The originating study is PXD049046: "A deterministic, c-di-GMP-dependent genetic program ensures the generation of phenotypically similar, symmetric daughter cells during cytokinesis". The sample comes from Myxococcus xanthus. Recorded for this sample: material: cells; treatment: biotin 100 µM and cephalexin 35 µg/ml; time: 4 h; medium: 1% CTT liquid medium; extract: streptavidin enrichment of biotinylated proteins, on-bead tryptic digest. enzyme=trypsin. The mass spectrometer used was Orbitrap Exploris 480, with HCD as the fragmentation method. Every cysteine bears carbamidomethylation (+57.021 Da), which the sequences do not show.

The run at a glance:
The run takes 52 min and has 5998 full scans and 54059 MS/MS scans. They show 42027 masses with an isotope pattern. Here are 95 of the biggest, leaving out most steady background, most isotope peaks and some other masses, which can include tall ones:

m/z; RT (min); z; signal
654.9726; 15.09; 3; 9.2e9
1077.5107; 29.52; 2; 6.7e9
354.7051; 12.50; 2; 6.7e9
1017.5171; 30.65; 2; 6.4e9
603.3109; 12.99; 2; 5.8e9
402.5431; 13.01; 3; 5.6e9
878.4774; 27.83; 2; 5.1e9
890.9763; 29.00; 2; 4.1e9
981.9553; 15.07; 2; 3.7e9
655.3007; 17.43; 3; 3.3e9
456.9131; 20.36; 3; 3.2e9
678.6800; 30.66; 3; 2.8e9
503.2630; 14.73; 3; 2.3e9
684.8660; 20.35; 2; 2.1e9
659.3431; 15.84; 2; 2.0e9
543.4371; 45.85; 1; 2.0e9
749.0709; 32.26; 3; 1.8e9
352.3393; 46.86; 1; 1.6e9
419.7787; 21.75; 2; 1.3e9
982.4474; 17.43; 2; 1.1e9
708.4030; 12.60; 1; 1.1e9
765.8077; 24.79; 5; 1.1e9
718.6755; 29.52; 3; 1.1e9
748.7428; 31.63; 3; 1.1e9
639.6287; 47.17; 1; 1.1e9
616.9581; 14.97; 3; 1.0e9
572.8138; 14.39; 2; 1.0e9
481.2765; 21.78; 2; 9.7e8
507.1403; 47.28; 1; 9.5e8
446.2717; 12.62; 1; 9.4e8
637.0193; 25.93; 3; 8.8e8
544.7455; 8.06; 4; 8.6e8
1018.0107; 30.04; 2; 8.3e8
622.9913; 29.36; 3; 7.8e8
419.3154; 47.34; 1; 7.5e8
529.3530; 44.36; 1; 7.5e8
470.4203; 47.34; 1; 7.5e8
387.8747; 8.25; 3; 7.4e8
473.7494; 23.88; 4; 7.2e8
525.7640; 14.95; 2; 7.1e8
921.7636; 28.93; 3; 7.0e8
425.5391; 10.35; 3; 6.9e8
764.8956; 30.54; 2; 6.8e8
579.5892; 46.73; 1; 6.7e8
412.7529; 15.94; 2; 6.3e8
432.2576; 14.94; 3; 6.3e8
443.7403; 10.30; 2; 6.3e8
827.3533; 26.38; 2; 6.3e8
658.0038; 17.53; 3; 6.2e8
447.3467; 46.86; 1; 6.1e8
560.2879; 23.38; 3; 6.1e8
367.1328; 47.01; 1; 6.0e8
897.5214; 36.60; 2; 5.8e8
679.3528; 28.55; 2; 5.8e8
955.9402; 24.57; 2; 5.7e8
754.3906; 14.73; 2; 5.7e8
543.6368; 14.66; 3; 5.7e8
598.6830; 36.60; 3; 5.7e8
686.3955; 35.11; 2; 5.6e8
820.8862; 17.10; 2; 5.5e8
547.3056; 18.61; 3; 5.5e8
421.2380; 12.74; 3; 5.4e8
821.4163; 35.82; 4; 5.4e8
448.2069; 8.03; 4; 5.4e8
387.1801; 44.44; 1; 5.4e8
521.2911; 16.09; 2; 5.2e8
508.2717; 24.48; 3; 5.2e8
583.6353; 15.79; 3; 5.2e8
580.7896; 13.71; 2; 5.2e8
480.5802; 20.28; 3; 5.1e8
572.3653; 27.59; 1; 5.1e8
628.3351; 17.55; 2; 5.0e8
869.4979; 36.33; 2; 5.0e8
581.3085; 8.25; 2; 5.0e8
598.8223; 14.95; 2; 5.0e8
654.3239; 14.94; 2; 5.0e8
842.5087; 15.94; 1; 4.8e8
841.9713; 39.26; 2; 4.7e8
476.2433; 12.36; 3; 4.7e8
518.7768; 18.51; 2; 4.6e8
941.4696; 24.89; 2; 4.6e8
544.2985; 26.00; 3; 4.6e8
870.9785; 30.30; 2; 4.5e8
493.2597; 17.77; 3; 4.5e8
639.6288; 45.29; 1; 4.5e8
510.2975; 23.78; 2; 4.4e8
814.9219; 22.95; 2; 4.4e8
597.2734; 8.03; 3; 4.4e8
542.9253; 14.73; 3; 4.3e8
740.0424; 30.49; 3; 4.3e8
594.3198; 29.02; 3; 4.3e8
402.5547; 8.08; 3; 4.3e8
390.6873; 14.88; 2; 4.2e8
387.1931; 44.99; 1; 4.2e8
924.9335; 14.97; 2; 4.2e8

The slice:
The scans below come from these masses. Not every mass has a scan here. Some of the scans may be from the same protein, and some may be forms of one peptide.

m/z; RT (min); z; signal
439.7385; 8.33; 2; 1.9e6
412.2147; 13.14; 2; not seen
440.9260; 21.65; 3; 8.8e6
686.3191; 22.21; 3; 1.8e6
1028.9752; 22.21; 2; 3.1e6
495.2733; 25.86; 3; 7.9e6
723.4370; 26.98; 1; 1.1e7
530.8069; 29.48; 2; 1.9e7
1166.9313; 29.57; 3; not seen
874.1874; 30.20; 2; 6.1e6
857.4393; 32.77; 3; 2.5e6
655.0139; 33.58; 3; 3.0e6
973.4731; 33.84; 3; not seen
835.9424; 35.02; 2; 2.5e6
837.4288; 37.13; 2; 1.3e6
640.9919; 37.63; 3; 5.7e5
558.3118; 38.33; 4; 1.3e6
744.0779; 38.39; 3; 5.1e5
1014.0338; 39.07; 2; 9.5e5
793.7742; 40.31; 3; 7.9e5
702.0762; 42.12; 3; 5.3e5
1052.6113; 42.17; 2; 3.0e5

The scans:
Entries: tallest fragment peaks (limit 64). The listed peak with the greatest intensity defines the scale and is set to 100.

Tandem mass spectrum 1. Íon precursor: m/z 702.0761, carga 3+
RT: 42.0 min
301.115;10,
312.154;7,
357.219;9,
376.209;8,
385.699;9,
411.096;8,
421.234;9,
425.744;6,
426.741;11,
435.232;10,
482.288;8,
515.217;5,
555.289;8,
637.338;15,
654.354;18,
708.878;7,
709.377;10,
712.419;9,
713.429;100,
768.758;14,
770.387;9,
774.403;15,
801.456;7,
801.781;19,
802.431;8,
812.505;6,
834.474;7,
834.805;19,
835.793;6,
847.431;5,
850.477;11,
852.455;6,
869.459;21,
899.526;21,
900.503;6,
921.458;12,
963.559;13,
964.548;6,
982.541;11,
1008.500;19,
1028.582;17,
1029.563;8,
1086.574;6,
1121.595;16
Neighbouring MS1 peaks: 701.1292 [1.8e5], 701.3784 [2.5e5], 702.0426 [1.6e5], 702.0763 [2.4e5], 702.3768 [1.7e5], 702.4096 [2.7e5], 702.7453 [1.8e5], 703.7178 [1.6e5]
Rank 1: QAVAANVPVLLESVPSILGAR
Conf.: 45%
Alternatives: QAVAANVPVLLESVPSLLGAR - 45%
Ion assignments, taking the likeliest candidate: y7 (713.429), y7²⁺ (357.219), y8 +V (812.505), y9 +S (899.526), y10 +E (1028.582), b6 (555.289), b7 +V (654.354), b9 +PV (850.477), b10 +L (963.559), b7-NH3 (637.338)

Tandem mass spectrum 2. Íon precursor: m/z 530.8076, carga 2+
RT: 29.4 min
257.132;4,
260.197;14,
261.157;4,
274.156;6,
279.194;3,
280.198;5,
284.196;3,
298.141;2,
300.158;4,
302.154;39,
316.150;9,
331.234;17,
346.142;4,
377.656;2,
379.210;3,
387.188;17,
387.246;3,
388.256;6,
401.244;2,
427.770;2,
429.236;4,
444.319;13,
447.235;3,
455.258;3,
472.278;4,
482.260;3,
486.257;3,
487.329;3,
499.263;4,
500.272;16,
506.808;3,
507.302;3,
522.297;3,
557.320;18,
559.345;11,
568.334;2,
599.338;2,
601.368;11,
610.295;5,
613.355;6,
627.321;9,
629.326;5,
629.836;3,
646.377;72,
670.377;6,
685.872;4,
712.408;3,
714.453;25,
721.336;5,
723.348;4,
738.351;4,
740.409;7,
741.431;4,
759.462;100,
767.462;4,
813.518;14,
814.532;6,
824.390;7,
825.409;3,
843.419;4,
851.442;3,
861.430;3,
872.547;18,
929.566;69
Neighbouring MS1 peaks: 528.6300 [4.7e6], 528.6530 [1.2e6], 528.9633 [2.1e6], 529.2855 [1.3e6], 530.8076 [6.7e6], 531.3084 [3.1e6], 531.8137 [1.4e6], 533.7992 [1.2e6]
Rank 1: MGILSDIALK
Conf.: 99%
Alternatives: none
Ion assignments: y2 +LK (260.197), y3 +A (331.234), y4 +I (444.319), y5 +D (559.345), y6 +S (646.377), y7 +L (759.462), y8 +I (872.547), y9 +G (929.566), b3 +MGI (302.154), y8-H2O²⁺ (427.770), a3 (274.156), p-NH3²⁺ (522.297), GIL internal (284.196), LSD-H2O internal (298.141), DIA internal (300.158), LSD internal (316.150), SDIA internal (387.188), ILSD internal (429.236)
Likely also present: QRVDQLLQYWGGK, 3+, precursor 530.95. Ions: y3 (261.157), y4 (447.235), b4 (499.263), y5 (610.295), b5 (627.321), b6 (740.409), y7 (851.442)

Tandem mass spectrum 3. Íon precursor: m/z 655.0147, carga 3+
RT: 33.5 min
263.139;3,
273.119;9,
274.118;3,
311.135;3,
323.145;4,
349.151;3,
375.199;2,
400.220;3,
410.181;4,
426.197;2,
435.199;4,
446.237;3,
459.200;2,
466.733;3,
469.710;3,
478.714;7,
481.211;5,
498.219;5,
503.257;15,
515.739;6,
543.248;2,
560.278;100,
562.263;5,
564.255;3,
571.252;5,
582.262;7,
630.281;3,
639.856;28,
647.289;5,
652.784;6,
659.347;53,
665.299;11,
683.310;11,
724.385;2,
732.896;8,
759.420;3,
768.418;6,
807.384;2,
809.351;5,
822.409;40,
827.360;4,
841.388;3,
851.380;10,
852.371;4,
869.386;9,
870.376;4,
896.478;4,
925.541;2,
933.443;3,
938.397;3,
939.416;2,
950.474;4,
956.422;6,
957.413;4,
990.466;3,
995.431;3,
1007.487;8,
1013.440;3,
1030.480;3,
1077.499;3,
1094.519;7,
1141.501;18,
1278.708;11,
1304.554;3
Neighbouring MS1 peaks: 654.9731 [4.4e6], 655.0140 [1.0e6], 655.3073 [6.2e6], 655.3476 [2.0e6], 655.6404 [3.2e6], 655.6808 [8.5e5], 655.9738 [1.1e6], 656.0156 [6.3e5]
Rank 1: GPSSVAWPATLHDAEALLK
Conf.: 90%
Alternatives: none
Ion assignments: y7 (759.420), y8 +H (896.478), y12 (1278.708), y12²⁺ (639.856), y13²⁺ +W (732.896), y14²⁺ +A (768.418), y13-NH3²⁺ (724.385), b4-H2O (311.135)
Likely also present: NAHSATTWSGQYVGGAEAR, 3+, precursor 654.97. Ions: b3 (323.145), y3 (375.199), b4 (410.181), y4 (446.237), y5 (503.257), y6 (560.278), b6 (582.262), y7 (659.347), b7 (683.310), y8 (822.409), b8 (869.386), y9 (950.474), b9 (956.422), y10 (1007.487), b10 (1013.440), y11 (1094.519), b11 (1141.501)

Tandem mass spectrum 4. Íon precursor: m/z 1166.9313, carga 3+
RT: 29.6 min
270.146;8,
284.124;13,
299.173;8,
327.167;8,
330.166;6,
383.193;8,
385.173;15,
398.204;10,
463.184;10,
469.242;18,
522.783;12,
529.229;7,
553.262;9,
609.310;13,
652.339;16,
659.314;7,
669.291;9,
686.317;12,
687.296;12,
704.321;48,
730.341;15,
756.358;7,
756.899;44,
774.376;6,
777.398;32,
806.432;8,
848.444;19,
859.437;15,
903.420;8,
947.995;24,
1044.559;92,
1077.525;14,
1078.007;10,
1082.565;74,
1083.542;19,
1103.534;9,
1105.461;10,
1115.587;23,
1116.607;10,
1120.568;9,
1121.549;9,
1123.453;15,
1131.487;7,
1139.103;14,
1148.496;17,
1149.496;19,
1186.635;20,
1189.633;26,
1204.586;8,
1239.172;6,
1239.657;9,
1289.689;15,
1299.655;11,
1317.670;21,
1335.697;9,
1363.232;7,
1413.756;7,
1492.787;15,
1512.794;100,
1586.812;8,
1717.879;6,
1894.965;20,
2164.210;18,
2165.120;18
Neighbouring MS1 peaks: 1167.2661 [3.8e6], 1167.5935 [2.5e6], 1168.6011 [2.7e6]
Rank 1: SELGQGTTFTVTLPTAPDAVPTQAAPVAPAPHAER
Conf.: 99%
Alternatives: none
Ion assignments: y5 (609.310), y7 +PA (777.398), y8 +A (848.444), y10 +PV (1044.559), y10²⁺ (522.783), y11 +A (1115.587), y12 +A (1186.635), y15 +PTQ (1512.794), y15²⁺ (756.899), y16²⁺ +V (806.432), y19 +PDA (1894.965), y19²⁺ (947.995), y22²⁺ +PTA (1082.565), y23²⁺ +L (1139.103), y24²⁺ +T (1189.633), y25²⁺ +V (1239.172), y26²⁺ +T (1289.689), y27²⁺ +F (1363.232), y28²⁺ +T (1413.756), y30²⁺ +GT (1492.787), b3 +SEL (330.166), b8 (774.376), b11 +FTV (1121.549), b13 +TL (1335.697), b8-H2O (756.358), b9-H2O (903.420), b11-H2O (1103.534), b12-H2O (1204.586), b13-H2O (1317.670), b16-H2O (1586.812), PTA internal (270.146), APD internal (284.124), LGQ internal (299.173), PTQ internal (327.167), PDAV internal (383.193), TAPD internal (385.173), PTQA internal (398.204), PTQAA internal (469.242), PTAPDA internal (553.262)

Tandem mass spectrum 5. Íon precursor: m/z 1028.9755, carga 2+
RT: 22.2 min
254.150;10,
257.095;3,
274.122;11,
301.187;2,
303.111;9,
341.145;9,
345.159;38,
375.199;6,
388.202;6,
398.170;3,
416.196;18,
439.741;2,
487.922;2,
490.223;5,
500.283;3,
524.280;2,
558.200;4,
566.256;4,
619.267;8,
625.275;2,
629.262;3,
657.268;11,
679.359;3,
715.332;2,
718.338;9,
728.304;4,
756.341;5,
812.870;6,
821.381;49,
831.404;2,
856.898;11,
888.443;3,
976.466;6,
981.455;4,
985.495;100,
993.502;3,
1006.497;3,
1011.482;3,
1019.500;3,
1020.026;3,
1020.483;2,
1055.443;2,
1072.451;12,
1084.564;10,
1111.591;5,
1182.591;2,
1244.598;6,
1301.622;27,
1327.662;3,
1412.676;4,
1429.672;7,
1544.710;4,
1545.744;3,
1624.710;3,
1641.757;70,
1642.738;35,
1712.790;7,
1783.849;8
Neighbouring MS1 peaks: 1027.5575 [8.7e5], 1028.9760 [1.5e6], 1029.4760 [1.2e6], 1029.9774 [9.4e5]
Rank 1: LCAAPDQGCVPGLVEDEAR
Conf.: 99%
Alternatives: none
Ion assignments: y3 +EAR (375.199), y4 +D (490.223), y5 +E (619.267), y6 +V (718.338), y8 +GL (888.443), y9 +P (985.495), y10 +V (1084.564), y11 +C (1244.598), y12 +G (1301.622), y13 +Q (1429.672), y13²⁺ (715.332), y14 +D (1544.710), y15 +P (1641.757), y15²⁺ (821.381), y16 +A (1712.790), y16²⁺ (856.898), y17 +A (1783.849), b2 +LC (274.122), b3 +A (345.159), b4 +A (416.196), b7 +PDQ (756.341), b10 +GCV (1072.451), y15-NH3 (1624.710), y15-NH3²⁺ (812.870), b10-NH3 (1055.443), a4 (388.202), VPG internal (254.150), CAA internal (303.111), PDQ internal (341.145), PDQG internal (398.170), PDQGC internal (558.200), PDQGCV internal (657.268)

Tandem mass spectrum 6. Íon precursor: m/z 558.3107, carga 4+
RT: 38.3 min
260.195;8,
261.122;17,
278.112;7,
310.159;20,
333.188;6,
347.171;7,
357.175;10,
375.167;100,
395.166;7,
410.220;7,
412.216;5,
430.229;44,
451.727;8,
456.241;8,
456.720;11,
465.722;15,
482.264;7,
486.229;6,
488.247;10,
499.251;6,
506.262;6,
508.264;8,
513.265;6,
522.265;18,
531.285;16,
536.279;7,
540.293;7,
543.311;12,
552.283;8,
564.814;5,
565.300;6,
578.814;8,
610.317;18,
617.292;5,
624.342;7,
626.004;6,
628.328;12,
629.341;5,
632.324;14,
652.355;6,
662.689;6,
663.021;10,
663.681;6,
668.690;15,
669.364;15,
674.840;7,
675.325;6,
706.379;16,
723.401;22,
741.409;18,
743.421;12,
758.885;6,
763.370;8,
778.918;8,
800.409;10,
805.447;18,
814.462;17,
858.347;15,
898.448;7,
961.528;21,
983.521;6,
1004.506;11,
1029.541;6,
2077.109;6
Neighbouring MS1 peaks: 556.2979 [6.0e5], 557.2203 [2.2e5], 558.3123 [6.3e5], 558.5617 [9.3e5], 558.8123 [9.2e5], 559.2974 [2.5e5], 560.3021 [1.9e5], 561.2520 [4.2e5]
Rank 1: LLEGAHPLTSHLFASLLPEGK
Conf.: 90%
Alternatives: none
Ion assignments: y4 (430.229), y5 +L (543.311), y7 +SL (743.421), y8 +A (814.462), y9 +F (961.528), y15²⁺ (805.447), y19³⁺ (668.690), y20³⁺ +L (706.379), b11²⁺ (578.814), y4-H2O (412.216), b15-H2O²⁺ (778.918), EGAH internal (395.166), PLTSH internal (536.279)

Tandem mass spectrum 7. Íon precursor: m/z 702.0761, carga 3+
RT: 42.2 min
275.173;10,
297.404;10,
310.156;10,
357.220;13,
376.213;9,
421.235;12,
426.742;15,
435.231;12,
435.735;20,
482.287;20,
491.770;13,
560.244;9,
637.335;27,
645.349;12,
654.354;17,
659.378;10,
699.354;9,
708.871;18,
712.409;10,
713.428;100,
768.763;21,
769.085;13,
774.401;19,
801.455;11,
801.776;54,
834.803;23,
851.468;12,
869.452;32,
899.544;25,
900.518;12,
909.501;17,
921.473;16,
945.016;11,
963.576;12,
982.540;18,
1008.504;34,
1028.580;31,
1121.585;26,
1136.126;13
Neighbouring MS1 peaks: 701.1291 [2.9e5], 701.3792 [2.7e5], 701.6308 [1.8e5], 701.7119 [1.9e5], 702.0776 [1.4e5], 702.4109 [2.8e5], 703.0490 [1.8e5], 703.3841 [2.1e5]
Rank 1: QAVAANVPVLLESVPSILGAR
Conf.: 45%
Alternatives: QAVAANVPVLLESVPSLLGAR - 45%
Ion assignments, taking the likeliest candidate: y7 (713.428), y7²⁺ (357.220), y9 +SV (899.544), y10 +E (1028.580), b7 (654.354), b10 +PVL (963.576), b7-NH3 (637.335)

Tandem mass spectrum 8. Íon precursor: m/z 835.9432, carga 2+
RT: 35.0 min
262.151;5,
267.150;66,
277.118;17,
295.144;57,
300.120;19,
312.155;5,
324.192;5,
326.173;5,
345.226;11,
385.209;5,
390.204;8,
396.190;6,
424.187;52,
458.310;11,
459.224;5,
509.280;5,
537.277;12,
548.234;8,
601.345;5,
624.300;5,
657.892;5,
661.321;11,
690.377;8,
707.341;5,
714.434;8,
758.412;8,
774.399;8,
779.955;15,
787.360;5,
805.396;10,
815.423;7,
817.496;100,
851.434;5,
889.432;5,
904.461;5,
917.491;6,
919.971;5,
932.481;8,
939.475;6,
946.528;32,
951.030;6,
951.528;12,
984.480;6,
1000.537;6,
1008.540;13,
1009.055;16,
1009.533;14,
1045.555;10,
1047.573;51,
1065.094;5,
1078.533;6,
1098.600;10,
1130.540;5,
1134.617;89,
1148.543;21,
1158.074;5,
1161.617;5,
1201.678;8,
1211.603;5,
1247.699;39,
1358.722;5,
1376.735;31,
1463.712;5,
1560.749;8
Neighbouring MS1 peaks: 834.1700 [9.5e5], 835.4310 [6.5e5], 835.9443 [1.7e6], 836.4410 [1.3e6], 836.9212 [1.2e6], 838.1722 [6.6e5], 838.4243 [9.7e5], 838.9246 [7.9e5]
Rank 1: FFELSTEPYVILGR
Conf.: 99%
Alternatives: none
Ion assignments: y3 +LGR (345.226), y4 +I (458.310), y7 +PYV (817.496), y8 +E (946.528), y9 +T (1047.573), y10 +S (1134.617), y11 +L (1247.699), y12 +E (1376.735), b2 +FF (295.144), b3 +E (424.187), b4 +L (537.277), b5 +S (624.300), y12-H2O (1358.722), b6-H2O (707.341), a2 (267.150), a3 (396.190), a4 (509.280), FE internal (277.118), FEL internal (390.204)

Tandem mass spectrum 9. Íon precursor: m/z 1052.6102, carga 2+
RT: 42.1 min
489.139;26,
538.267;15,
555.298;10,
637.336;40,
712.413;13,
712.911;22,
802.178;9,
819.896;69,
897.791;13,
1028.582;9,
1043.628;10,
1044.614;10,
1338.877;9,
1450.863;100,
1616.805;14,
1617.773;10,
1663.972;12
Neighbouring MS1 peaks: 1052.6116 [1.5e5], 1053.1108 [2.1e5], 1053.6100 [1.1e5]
Rank 1: QAVAANVPVLLESVPSILGAR
Conf.: 30%
Alternatives: QAVAANVPVLLESVPSLLGAR - 30%; something unlisted - 40%
Ion assignments, taking the likeliest candidate: y10 (1028.582), y14 (1450.863), y16 +NV (1663.972), b6 (555.298), b6-NH3 (538.267), b7-NH3 (637.336)

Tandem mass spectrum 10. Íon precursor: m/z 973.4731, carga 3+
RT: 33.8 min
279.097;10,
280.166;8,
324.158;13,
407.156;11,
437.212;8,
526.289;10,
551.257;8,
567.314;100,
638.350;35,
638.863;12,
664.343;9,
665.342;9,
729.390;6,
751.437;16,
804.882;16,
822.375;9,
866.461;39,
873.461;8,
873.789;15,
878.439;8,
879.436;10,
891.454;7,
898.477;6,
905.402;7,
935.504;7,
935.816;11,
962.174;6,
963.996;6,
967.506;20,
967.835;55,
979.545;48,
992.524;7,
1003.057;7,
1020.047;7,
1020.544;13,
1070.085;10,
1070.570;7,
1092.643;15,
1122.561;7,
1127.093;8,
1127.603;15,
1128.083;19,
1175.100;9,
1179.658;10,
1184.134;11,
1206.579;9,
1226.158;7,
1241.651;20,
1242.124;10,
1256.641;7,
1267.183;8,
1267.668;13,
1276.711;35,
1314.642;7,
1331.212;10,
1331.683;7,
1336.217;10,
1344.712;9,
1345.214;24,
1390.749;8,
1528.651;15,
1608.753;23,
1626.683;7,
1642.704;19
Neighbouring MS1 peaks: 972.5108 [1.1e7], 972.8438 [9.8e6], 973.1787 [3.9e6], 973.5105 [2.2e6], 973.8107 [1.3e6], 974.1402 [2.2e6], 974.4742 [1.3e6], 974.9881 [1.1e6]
Rank 1: AGYDYDDNPFKLENPSILDIAPPEPK
Conf.: 90%
Alternatives: none
Ion assignments: y5 (567.314), y6 +A (638.350), y7 +I (751.437), y8 +D (866.461), y9 +L (979.545), y10 +I (1092.643), y11 +S (1179.658), y12 +P (1276.711), y12²⁺ (638.863), y13 +N (1390.749), y18²⁺ (1003.057), y21²⁺ +DDN (1175.100), y22²⁺ +Y (1256.641), b4 (407.156), b13 (1528.651), b14 +N (1642.704), YD internal (279.097), PPE internal (324.158), PSILD internal (526.289), PFKLEN internal (729.390)

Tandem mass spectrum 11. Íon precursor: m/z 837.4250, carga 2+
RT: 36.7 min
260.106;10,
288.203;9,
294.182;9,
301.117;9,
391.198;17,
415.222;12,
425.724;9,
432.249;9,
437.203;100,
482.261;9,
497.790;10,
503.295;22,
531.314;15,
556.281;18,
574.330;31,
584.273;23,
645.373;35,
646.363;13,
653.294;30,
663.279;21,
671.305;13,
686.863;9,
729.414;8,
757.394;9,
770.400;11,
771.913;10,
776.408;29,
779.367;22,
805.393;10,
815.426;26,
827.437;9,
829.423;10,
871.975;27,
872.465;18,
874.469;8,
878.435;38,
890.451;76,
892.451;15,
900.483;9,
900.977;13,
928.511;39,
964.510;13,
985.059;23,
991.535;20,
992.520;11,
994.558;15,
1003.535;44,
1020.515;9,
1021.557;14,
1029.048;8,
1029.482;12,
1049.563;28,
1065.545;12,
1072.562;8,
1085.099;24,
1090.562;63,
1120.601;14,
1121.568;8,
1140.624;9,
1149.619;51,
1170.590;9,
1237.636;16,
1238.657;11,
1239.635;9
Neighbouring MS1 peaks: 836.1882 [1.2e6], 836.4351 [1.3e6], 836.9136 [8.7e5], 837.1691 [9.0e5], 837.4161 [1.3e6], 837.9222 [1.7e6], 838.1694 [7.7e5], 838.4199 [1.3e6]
Rank 1: [-17.0265]-QPLDFSINMAASQLR
Conf.: 90%
Alternatives: none
Ion assignments: y2 +LR (288.203), y4 +SQ (503.295), y5 +A (574.330), y6 +A (645.373), y7 +M (776.408), y8 +N (890.451), y9 +I (1003.535), y10 +S (1090.562), y11 +F (1237.636), b4 (437.203), b5 +F (584.273), b6 +S (671.305), b9 +INM (1029.482), y10-H2O (1072.562), b6-H2O (653.294), a3 (294.182)

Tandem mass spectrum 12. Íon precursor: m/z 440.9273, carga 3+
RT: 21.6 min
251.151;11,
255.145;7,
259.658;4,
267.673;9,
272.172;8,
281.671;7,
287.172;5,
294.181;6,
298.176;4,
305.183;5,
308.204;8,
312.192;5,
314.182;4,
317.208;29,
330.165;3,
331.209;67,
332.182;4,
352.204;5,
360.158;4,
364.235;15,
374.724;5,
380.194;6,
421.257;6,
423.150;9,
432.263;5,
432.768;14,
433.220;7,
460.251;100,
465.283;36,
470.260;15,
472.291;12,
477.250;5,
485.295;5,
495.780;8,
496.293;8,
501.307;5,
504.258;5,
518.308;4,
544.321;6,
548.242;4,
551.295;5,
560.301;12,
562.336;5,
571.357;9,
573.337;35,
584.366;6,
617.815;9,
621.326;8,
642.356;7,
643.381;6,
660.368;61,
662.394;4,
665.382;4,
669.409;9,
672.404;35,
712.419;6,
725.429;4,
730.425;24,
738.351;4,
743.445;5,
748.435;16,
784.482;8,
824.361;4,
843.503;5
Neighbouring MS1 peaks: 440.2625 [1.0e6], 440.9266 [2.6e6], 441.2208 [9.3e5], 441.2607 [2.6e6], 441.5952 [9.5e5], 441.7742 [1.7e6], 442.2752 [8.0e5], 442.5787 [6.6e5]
Rank 1: LIHTPVSLEVGR
Conf.: 99%
Alternatives: none
Ion assignments: y3 +VGR (331.209), y4 +E (460.251), y5 +L (573.337), y5²⁺ (287.172), y6 +S (660.368), b3 +LIH (364.235), b4 +T (465.283), b5 +P (562.336), b5²⁺ (281.671), b7 +VS (748.435), b7²⁺ (374.724), y3-NH3 (314.182), y6-H2O (642.356), b5-H2O (544.321), b7-H2O (730.425), b8-H2O (843.503), IH internal (251.151), TPV internal (298.176), SLE internal (330.165)

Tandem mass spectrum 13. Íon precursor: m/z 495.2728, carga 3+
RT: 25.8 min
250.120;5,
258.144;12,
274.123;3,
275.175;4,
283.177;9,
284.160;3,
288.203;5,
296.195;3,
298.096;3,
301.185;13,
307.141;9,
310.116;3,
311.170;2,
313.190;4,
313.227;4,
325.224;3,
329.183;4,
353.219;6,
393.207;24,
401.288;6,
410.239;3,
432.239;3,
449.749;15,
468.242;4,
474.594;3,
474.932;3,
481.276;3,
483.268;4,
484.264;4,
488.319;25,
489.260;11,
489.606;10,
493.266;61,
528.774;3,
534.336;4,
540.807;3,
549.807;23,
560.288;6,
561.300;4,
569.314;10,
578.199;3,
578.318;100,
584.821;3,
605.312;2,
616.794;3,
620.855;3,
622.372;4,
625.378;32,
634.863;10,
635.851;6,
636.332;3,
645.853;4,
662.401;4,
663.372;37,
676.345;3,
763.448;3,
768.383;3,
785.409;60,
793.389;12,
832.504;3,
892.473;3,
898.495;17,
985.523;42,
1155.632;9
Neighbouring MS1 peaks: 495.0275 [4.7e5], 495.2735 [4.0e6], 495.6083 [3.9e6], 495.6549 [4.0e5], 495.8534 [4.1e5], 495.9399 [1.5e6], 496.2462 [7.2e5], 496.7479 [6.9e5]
Rank 1: GTGLGLSICHSLIR
Conf.: 99%
Alternatives: none
Ion assignments: y2 +IR (288.203), y3 +L (401.288), y4 +S (488.319), y5 +H (625.378), y5²⁺ (313.190), y6 +C (785.409), y6²⁺ (393.207), y7 +I (898.495), y7²⁺ (449.749), y8 +S (985.523), y8²⁺ (493.266), y9²⁺ +L (549.807), y10 +G (1155.632), y10²⁺ (578.318), y11²⁺ +L (634.863), y12²⁺ +G (663.372), b4 (329.183), y6-NH3 (768.383), y8-H2O²⁺ (484.264), y9-H2O²⁺ (540.807), y10-H2O²⁺ (569.314), b4-H2O (311.170), b6-H2O (481.276), a4 (301.185), GLS internal (258.144), IC internal (274.123), CH internal (298.096)

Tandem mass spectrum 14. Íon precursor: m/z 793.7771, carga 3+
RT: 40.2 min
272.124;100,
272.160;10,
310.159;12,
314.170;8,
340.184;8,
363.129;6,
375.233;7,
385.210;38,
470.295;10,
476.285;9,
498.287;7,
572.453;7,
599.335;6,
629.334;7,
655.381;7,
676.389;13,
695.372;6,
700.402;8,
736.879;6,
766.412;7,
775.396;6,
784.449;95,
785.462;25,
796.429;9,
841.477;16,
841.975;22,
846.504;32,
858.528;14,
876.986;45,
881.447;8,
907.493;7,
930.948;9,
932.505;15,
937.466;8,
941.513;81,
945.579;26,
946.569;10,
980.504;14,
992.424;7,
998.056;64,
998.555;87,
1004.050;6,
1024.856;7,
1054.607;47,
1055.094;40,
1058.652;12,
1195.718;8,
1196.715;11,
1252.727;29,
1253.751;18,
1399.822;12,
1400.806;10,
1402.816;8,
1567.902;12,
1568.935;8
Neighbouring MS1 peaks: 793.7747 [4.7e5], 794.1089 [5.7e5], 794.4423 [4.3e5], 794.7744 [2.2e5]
Rank 1: DGVLLEANPAFGHLVGLSLTSLR
Conf.: 90%
Alternatives: none
Ion assignments: y3 +SLR (375.233), y4 +T (476.285), y6 +SL (676.389), y8 +GL (846.504), y9 +V (945.579), y10 +L (1058.652), y11 +H (1195.718), y12 +G (1252.727), y13 +F (1399.822), y13²⁺ (700.402), y15 +PA (1567.902), y15²⁺ (784.449), y16²⁺ +N (841.477), y17²⁺ +A (876.986), y18²⁺ +E (941.513), y19²⁺ +L (998.056), y20²⁺ +L (1054.607), b3 +DGV (272.124), b4 +L (385.210), b5 +L (498.287), b10 (980.504), y18-H2O²⁺ (932.505), a5 (470.295), LEA internal (314.170), y16²⁺ M+1 (841.975), y19²⁺ M+1 (998.555), y11 M+1 (1196.715)

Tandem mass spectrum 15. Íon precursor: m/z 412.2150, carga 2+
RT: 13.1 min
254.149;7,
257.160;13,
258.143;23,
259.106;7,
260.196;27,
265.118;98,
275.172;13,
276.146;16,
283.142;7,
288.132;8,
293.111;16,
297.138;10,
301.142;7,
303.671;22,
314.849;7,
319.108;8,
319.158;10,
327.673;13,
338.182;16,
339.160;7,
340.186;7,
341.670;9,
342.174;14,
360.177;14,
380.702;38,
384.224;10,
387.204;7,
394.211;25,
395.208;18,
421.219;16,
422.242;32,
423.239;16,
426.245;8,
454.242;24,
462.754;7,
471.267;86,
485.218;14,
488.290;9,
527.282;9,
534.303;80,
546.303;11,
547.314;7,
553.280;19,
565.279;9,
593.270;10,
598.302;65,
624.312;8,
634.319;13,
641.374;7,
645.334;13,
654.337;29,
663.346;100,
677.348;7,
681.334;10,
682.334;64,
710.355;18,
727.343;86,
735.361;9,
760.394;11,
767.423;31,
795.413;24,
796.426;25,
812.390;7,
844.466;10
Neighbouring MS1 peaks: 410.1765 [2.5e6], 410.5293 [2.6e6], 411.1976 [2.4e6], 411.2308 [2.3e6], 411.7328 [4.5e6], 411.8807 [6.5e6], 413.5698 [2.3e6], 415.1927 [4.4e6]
Rank 1: unassigned

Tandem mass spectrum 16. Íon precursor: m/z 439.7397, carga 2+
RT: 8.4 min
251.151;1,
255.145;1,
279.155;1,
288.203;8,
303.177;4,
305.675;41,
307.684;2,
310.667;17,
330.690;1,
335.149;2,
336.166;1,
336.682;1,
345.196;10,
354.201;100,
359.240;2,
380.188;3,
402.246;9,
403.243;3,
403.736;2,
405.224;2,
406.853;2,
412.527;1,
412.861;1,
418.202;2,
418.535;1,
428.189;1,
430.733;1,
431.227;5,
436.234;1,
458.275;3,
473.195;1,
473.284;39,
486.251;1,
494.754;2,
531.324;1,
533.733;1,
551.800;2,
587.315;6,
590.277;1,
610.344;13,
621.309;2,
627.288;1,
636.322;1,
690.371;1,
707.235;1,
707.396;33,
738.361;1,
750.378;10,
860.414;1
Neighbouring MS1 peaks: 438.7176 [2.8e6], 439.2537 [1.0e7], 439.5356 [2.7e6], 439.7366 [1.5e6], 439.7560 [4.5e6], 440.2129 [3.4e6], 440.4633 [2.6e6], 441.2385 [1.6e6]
Rank 1: KYESVPR
Conf.: 90%
Alternatives: none
Ion assignments: y4 (458.275), y5 +E (587.315), y6 +Y (750.378), y2-NH3 (255.145), b5-NH3 (590.277), p-H2O²⁺ (430.733), p-NH3²⁺ (431.227)
Likely also present: AVPHAVGAR, 2+, precursor 439.25. Ions: y3 (303.177), y4 (402.246), b4 (405.224), y5 (473.284), y6 (610.344), y7 (707.396)

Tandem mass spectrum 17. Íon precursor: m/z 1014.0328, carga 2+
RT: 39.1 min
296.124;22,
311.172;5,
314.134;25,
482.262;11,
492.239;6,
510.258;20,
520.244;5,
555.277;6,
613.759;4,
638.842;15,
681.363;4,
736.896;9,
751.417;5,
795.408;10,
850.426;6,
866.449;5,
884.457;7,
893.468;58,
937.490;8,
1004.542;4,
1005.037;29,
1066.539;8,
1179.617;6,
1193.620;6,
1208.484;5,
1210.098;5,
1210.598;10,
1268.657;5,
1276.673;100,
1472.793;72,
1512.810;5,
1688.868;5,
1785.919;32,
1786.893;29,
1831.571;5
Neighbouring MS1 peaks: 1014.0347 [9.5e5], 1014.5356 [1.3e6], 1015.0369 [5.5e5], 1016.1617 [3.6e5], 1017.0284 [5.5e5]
Rank 1: QLPSEPVPLEAAFLSICR
Conf.: 99%
Alternatives: none
Ion assignments: y6 (795.408), y7 +A (866.449), y8 +A (937.490), y9 +E (1066.539), y10 +L (1179.617), y11 +P (1276.673), y11²⁺ (638.842), y13 +PV (1472.793), y13²⁺ (736.896), y15 +SE (1688.868), y16 +P (1785.919), y16²⁺ (893.468), b5 (555.277), y16-H2O²⁺ (884.457), p-H2O²⁺ (1005.037), PSE-H2O internal (296.124), PSE internal (314.134), PLEAA internal (482.262), PSEPV internal (510.258)

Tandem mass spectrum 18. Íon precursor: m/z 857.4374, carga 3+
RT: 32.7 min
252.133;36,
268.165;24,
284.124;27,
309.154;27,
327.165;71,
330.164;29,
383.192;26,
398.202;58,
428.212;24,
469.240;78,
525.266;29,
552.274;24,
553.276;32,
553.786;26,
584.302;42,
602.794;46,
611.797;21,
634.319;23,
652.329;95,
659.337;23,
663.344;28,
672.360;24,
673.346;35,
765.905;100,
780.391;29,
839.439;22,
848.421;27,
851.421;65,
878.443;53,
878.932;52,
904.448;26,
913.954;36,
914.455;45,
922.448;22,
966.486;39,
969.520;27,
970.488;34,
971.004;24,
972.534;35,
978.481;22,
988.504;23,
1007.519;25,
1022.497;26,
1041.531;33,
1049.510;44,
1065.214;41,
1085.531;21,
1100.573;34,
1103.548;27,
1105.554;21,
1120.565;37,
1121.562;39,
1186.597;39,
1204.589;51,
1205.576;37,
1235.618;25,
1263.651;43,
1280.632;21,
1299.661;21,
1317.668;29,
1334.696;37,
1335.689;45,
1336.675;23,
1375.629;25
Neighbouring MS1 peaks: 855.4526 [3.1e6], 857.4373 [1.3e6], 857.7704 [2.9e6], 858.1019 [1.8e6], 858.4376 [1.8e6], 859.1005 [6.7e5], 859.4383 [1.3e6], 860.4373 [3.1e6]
Relative to scan 4, this peptide measures about 928.48 Da lighter. Shared peaks include scan 4's b3, b11 and b13. Moved by the same mass: scan 4's y15 to 584.302 (y6 here), y19 to 966.486 (y10 here).
Rank 1: SELGQGTTFTVTLPTAPDAVPTQAAP
Conf.: 60%
Alternatives: something unlisted - 40%
Ion assignments: y6 (584.302), y10 (966.486), y13 +PTA (1235.618), b3 +SEL (330.164), b10 (1022.497), b11 +V (1121.562), b13 +TL (1335.689), y5-H2O (469.240), y12-H2O (1120.565), b11-H2O (1103.548), b12-H2O (1204.589), b12-NH3 (1205.576), b13-H2O (1317.668), p-H2O³⁺ (851.421), AVP internal (268.165), APD internal (284.124), PTQ-H2O internal (309.154), PTQ internal (327.165), PDAV internal (383.192), PTQA internal (398.202), ELGQ internal (428.212)

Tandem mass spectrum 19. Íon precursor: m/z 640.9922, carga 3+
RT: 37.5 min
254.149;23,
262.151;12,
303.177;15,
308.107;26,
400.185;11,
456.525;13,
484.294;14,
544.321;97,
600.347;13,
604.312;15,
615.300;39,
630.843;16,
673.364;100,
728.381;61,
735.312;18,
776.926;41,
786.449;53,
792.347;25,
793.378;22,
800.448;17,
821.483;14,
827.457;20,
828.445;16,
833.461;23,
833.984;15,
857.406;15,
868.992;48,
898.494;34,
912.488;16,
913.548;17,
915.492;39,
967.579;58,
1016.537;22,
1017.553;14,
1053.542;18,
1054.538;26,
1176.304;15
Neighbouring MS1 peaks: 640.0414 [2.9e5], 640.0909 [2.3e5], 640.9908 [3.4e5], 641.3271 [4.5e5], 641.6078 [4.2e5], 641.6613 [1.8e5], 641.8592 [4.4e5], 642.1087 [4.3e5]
Rank 1: FCQLWGITELEGAIQR
Conf.: 99%
Alternatives: none
Ion assignments: y2 +QR (303.177), y5 +GAI (544.321), y6 +E (673.364), y7 +L (786.449), y8 +E (915.492), y9 +T (1016.537), b2 +FC (308.107), b6 (792.347)
Likely also present: KEDLEIVAINDLDKPAALAHLFK, 4+, precursor 641.61. Ions: b5 (615.300), b6 (728.381), b7 (827.457), b8 (898.494), y9 (967.579)

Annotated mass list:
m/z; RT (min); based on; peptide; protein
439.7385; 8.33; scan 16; KYESVPR; histidine kinase (Q1DG45)
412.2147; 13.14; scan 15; unknown; -
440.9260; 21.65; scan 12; LIHTPVSLEVGR; AAA family ATPase (A0AAE6KS95)
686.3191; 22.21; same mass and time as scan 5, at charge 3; LCAAPDQGCVPGLVEDEAR; histidine kinase (Q1DG45)
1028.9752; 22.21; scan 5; LCAAPDQGCVPGLVEDEAR; histidine kinase (Q1DG45)
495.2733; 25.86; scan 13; GTGLGLSICHSLIR; histidine kinase (Q1DG45)
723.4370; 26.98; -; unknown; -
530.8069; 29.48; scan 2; MGILSDIALK; AAA family ATPase (A0AAE6KS95)
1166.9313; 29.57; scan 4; SELGQGTTFTVTLPTAPDAVPTQAAPVAPAPHAER; histidine kinase (Q1DG45)
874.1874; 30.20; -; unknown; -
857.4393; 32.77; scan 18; SELGQGTTFTVTLPTAPDAVPTQAAP (uncertain); histidine kinase (Q1DG45), if the peptide is right
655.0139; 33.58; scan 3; GPSSVAWPATLHDAEALLK; histidine kinase (Q1DG45)
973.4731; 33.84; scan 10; AGYDYDDNPFKLENPSILDIAPPEPK; AAA family ATPase (A0AAE6KS95)
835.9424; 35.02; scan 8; FFELSTEPYVILGR; histidine kinase (Q1DG45)
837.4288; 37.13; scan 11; [-17.0265]-QPLDFSINMAASQLR; histidine kinase (Q1DG45)
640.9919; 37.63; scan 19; FCQLWGITELEGAIQR; histidine kinase (Q1DG45)
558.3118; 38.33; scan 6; LLEGAHPLTSHLFASLLPEGK; dnaG
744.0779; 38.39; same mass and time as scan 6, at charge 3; LLEGAHPLTSHLFASLLPEGK; dnaG
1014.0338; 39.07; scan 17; QLPSEPVPLEAAFLSICR; dnaG
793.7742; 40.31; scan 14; DGVLLEANPAFGHLVGLSLTSLR; histidine kinase (Q1DG45)
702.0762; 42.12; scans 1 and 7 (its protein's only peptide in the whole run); QAVAANVPVLLESVPSILGAR (I or L uncertain); histidine kinase (A0AAE6G7K9) (rests on one peptide)
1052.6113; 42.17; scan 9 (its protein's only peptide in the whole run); QAVAANVPVLLESVPSILGAR (only a guess); histidine kinase (A0AAE6G7K9), if the peptide is right (rests on one peptide)

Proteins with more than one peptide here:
- Scans 2, 10 and 12: 3 peptides of AAA family ATPase (BHS09_14405, A0AAE6KS95). These scans cover residues 5-30, 39-48 and 221-232 of its 446 residues.
- Scans 3, 4, 5, 8, 11, 13, 14, 16 and 19: 9 peptides of histidine kinase (MXAN_0095, Q1DG45). These scans cover residues 20-56, 153-168, 192-210, 428-446, 480-494, 502-508, 585-598 and 608-642 of its 768 residues. Scan 18 may belong here too.
- Scans 6 and 17: 2 peptides of DNA primase (dnaG, P50070). These scans cover residues 356-376 and 523-540 of its 606 residues.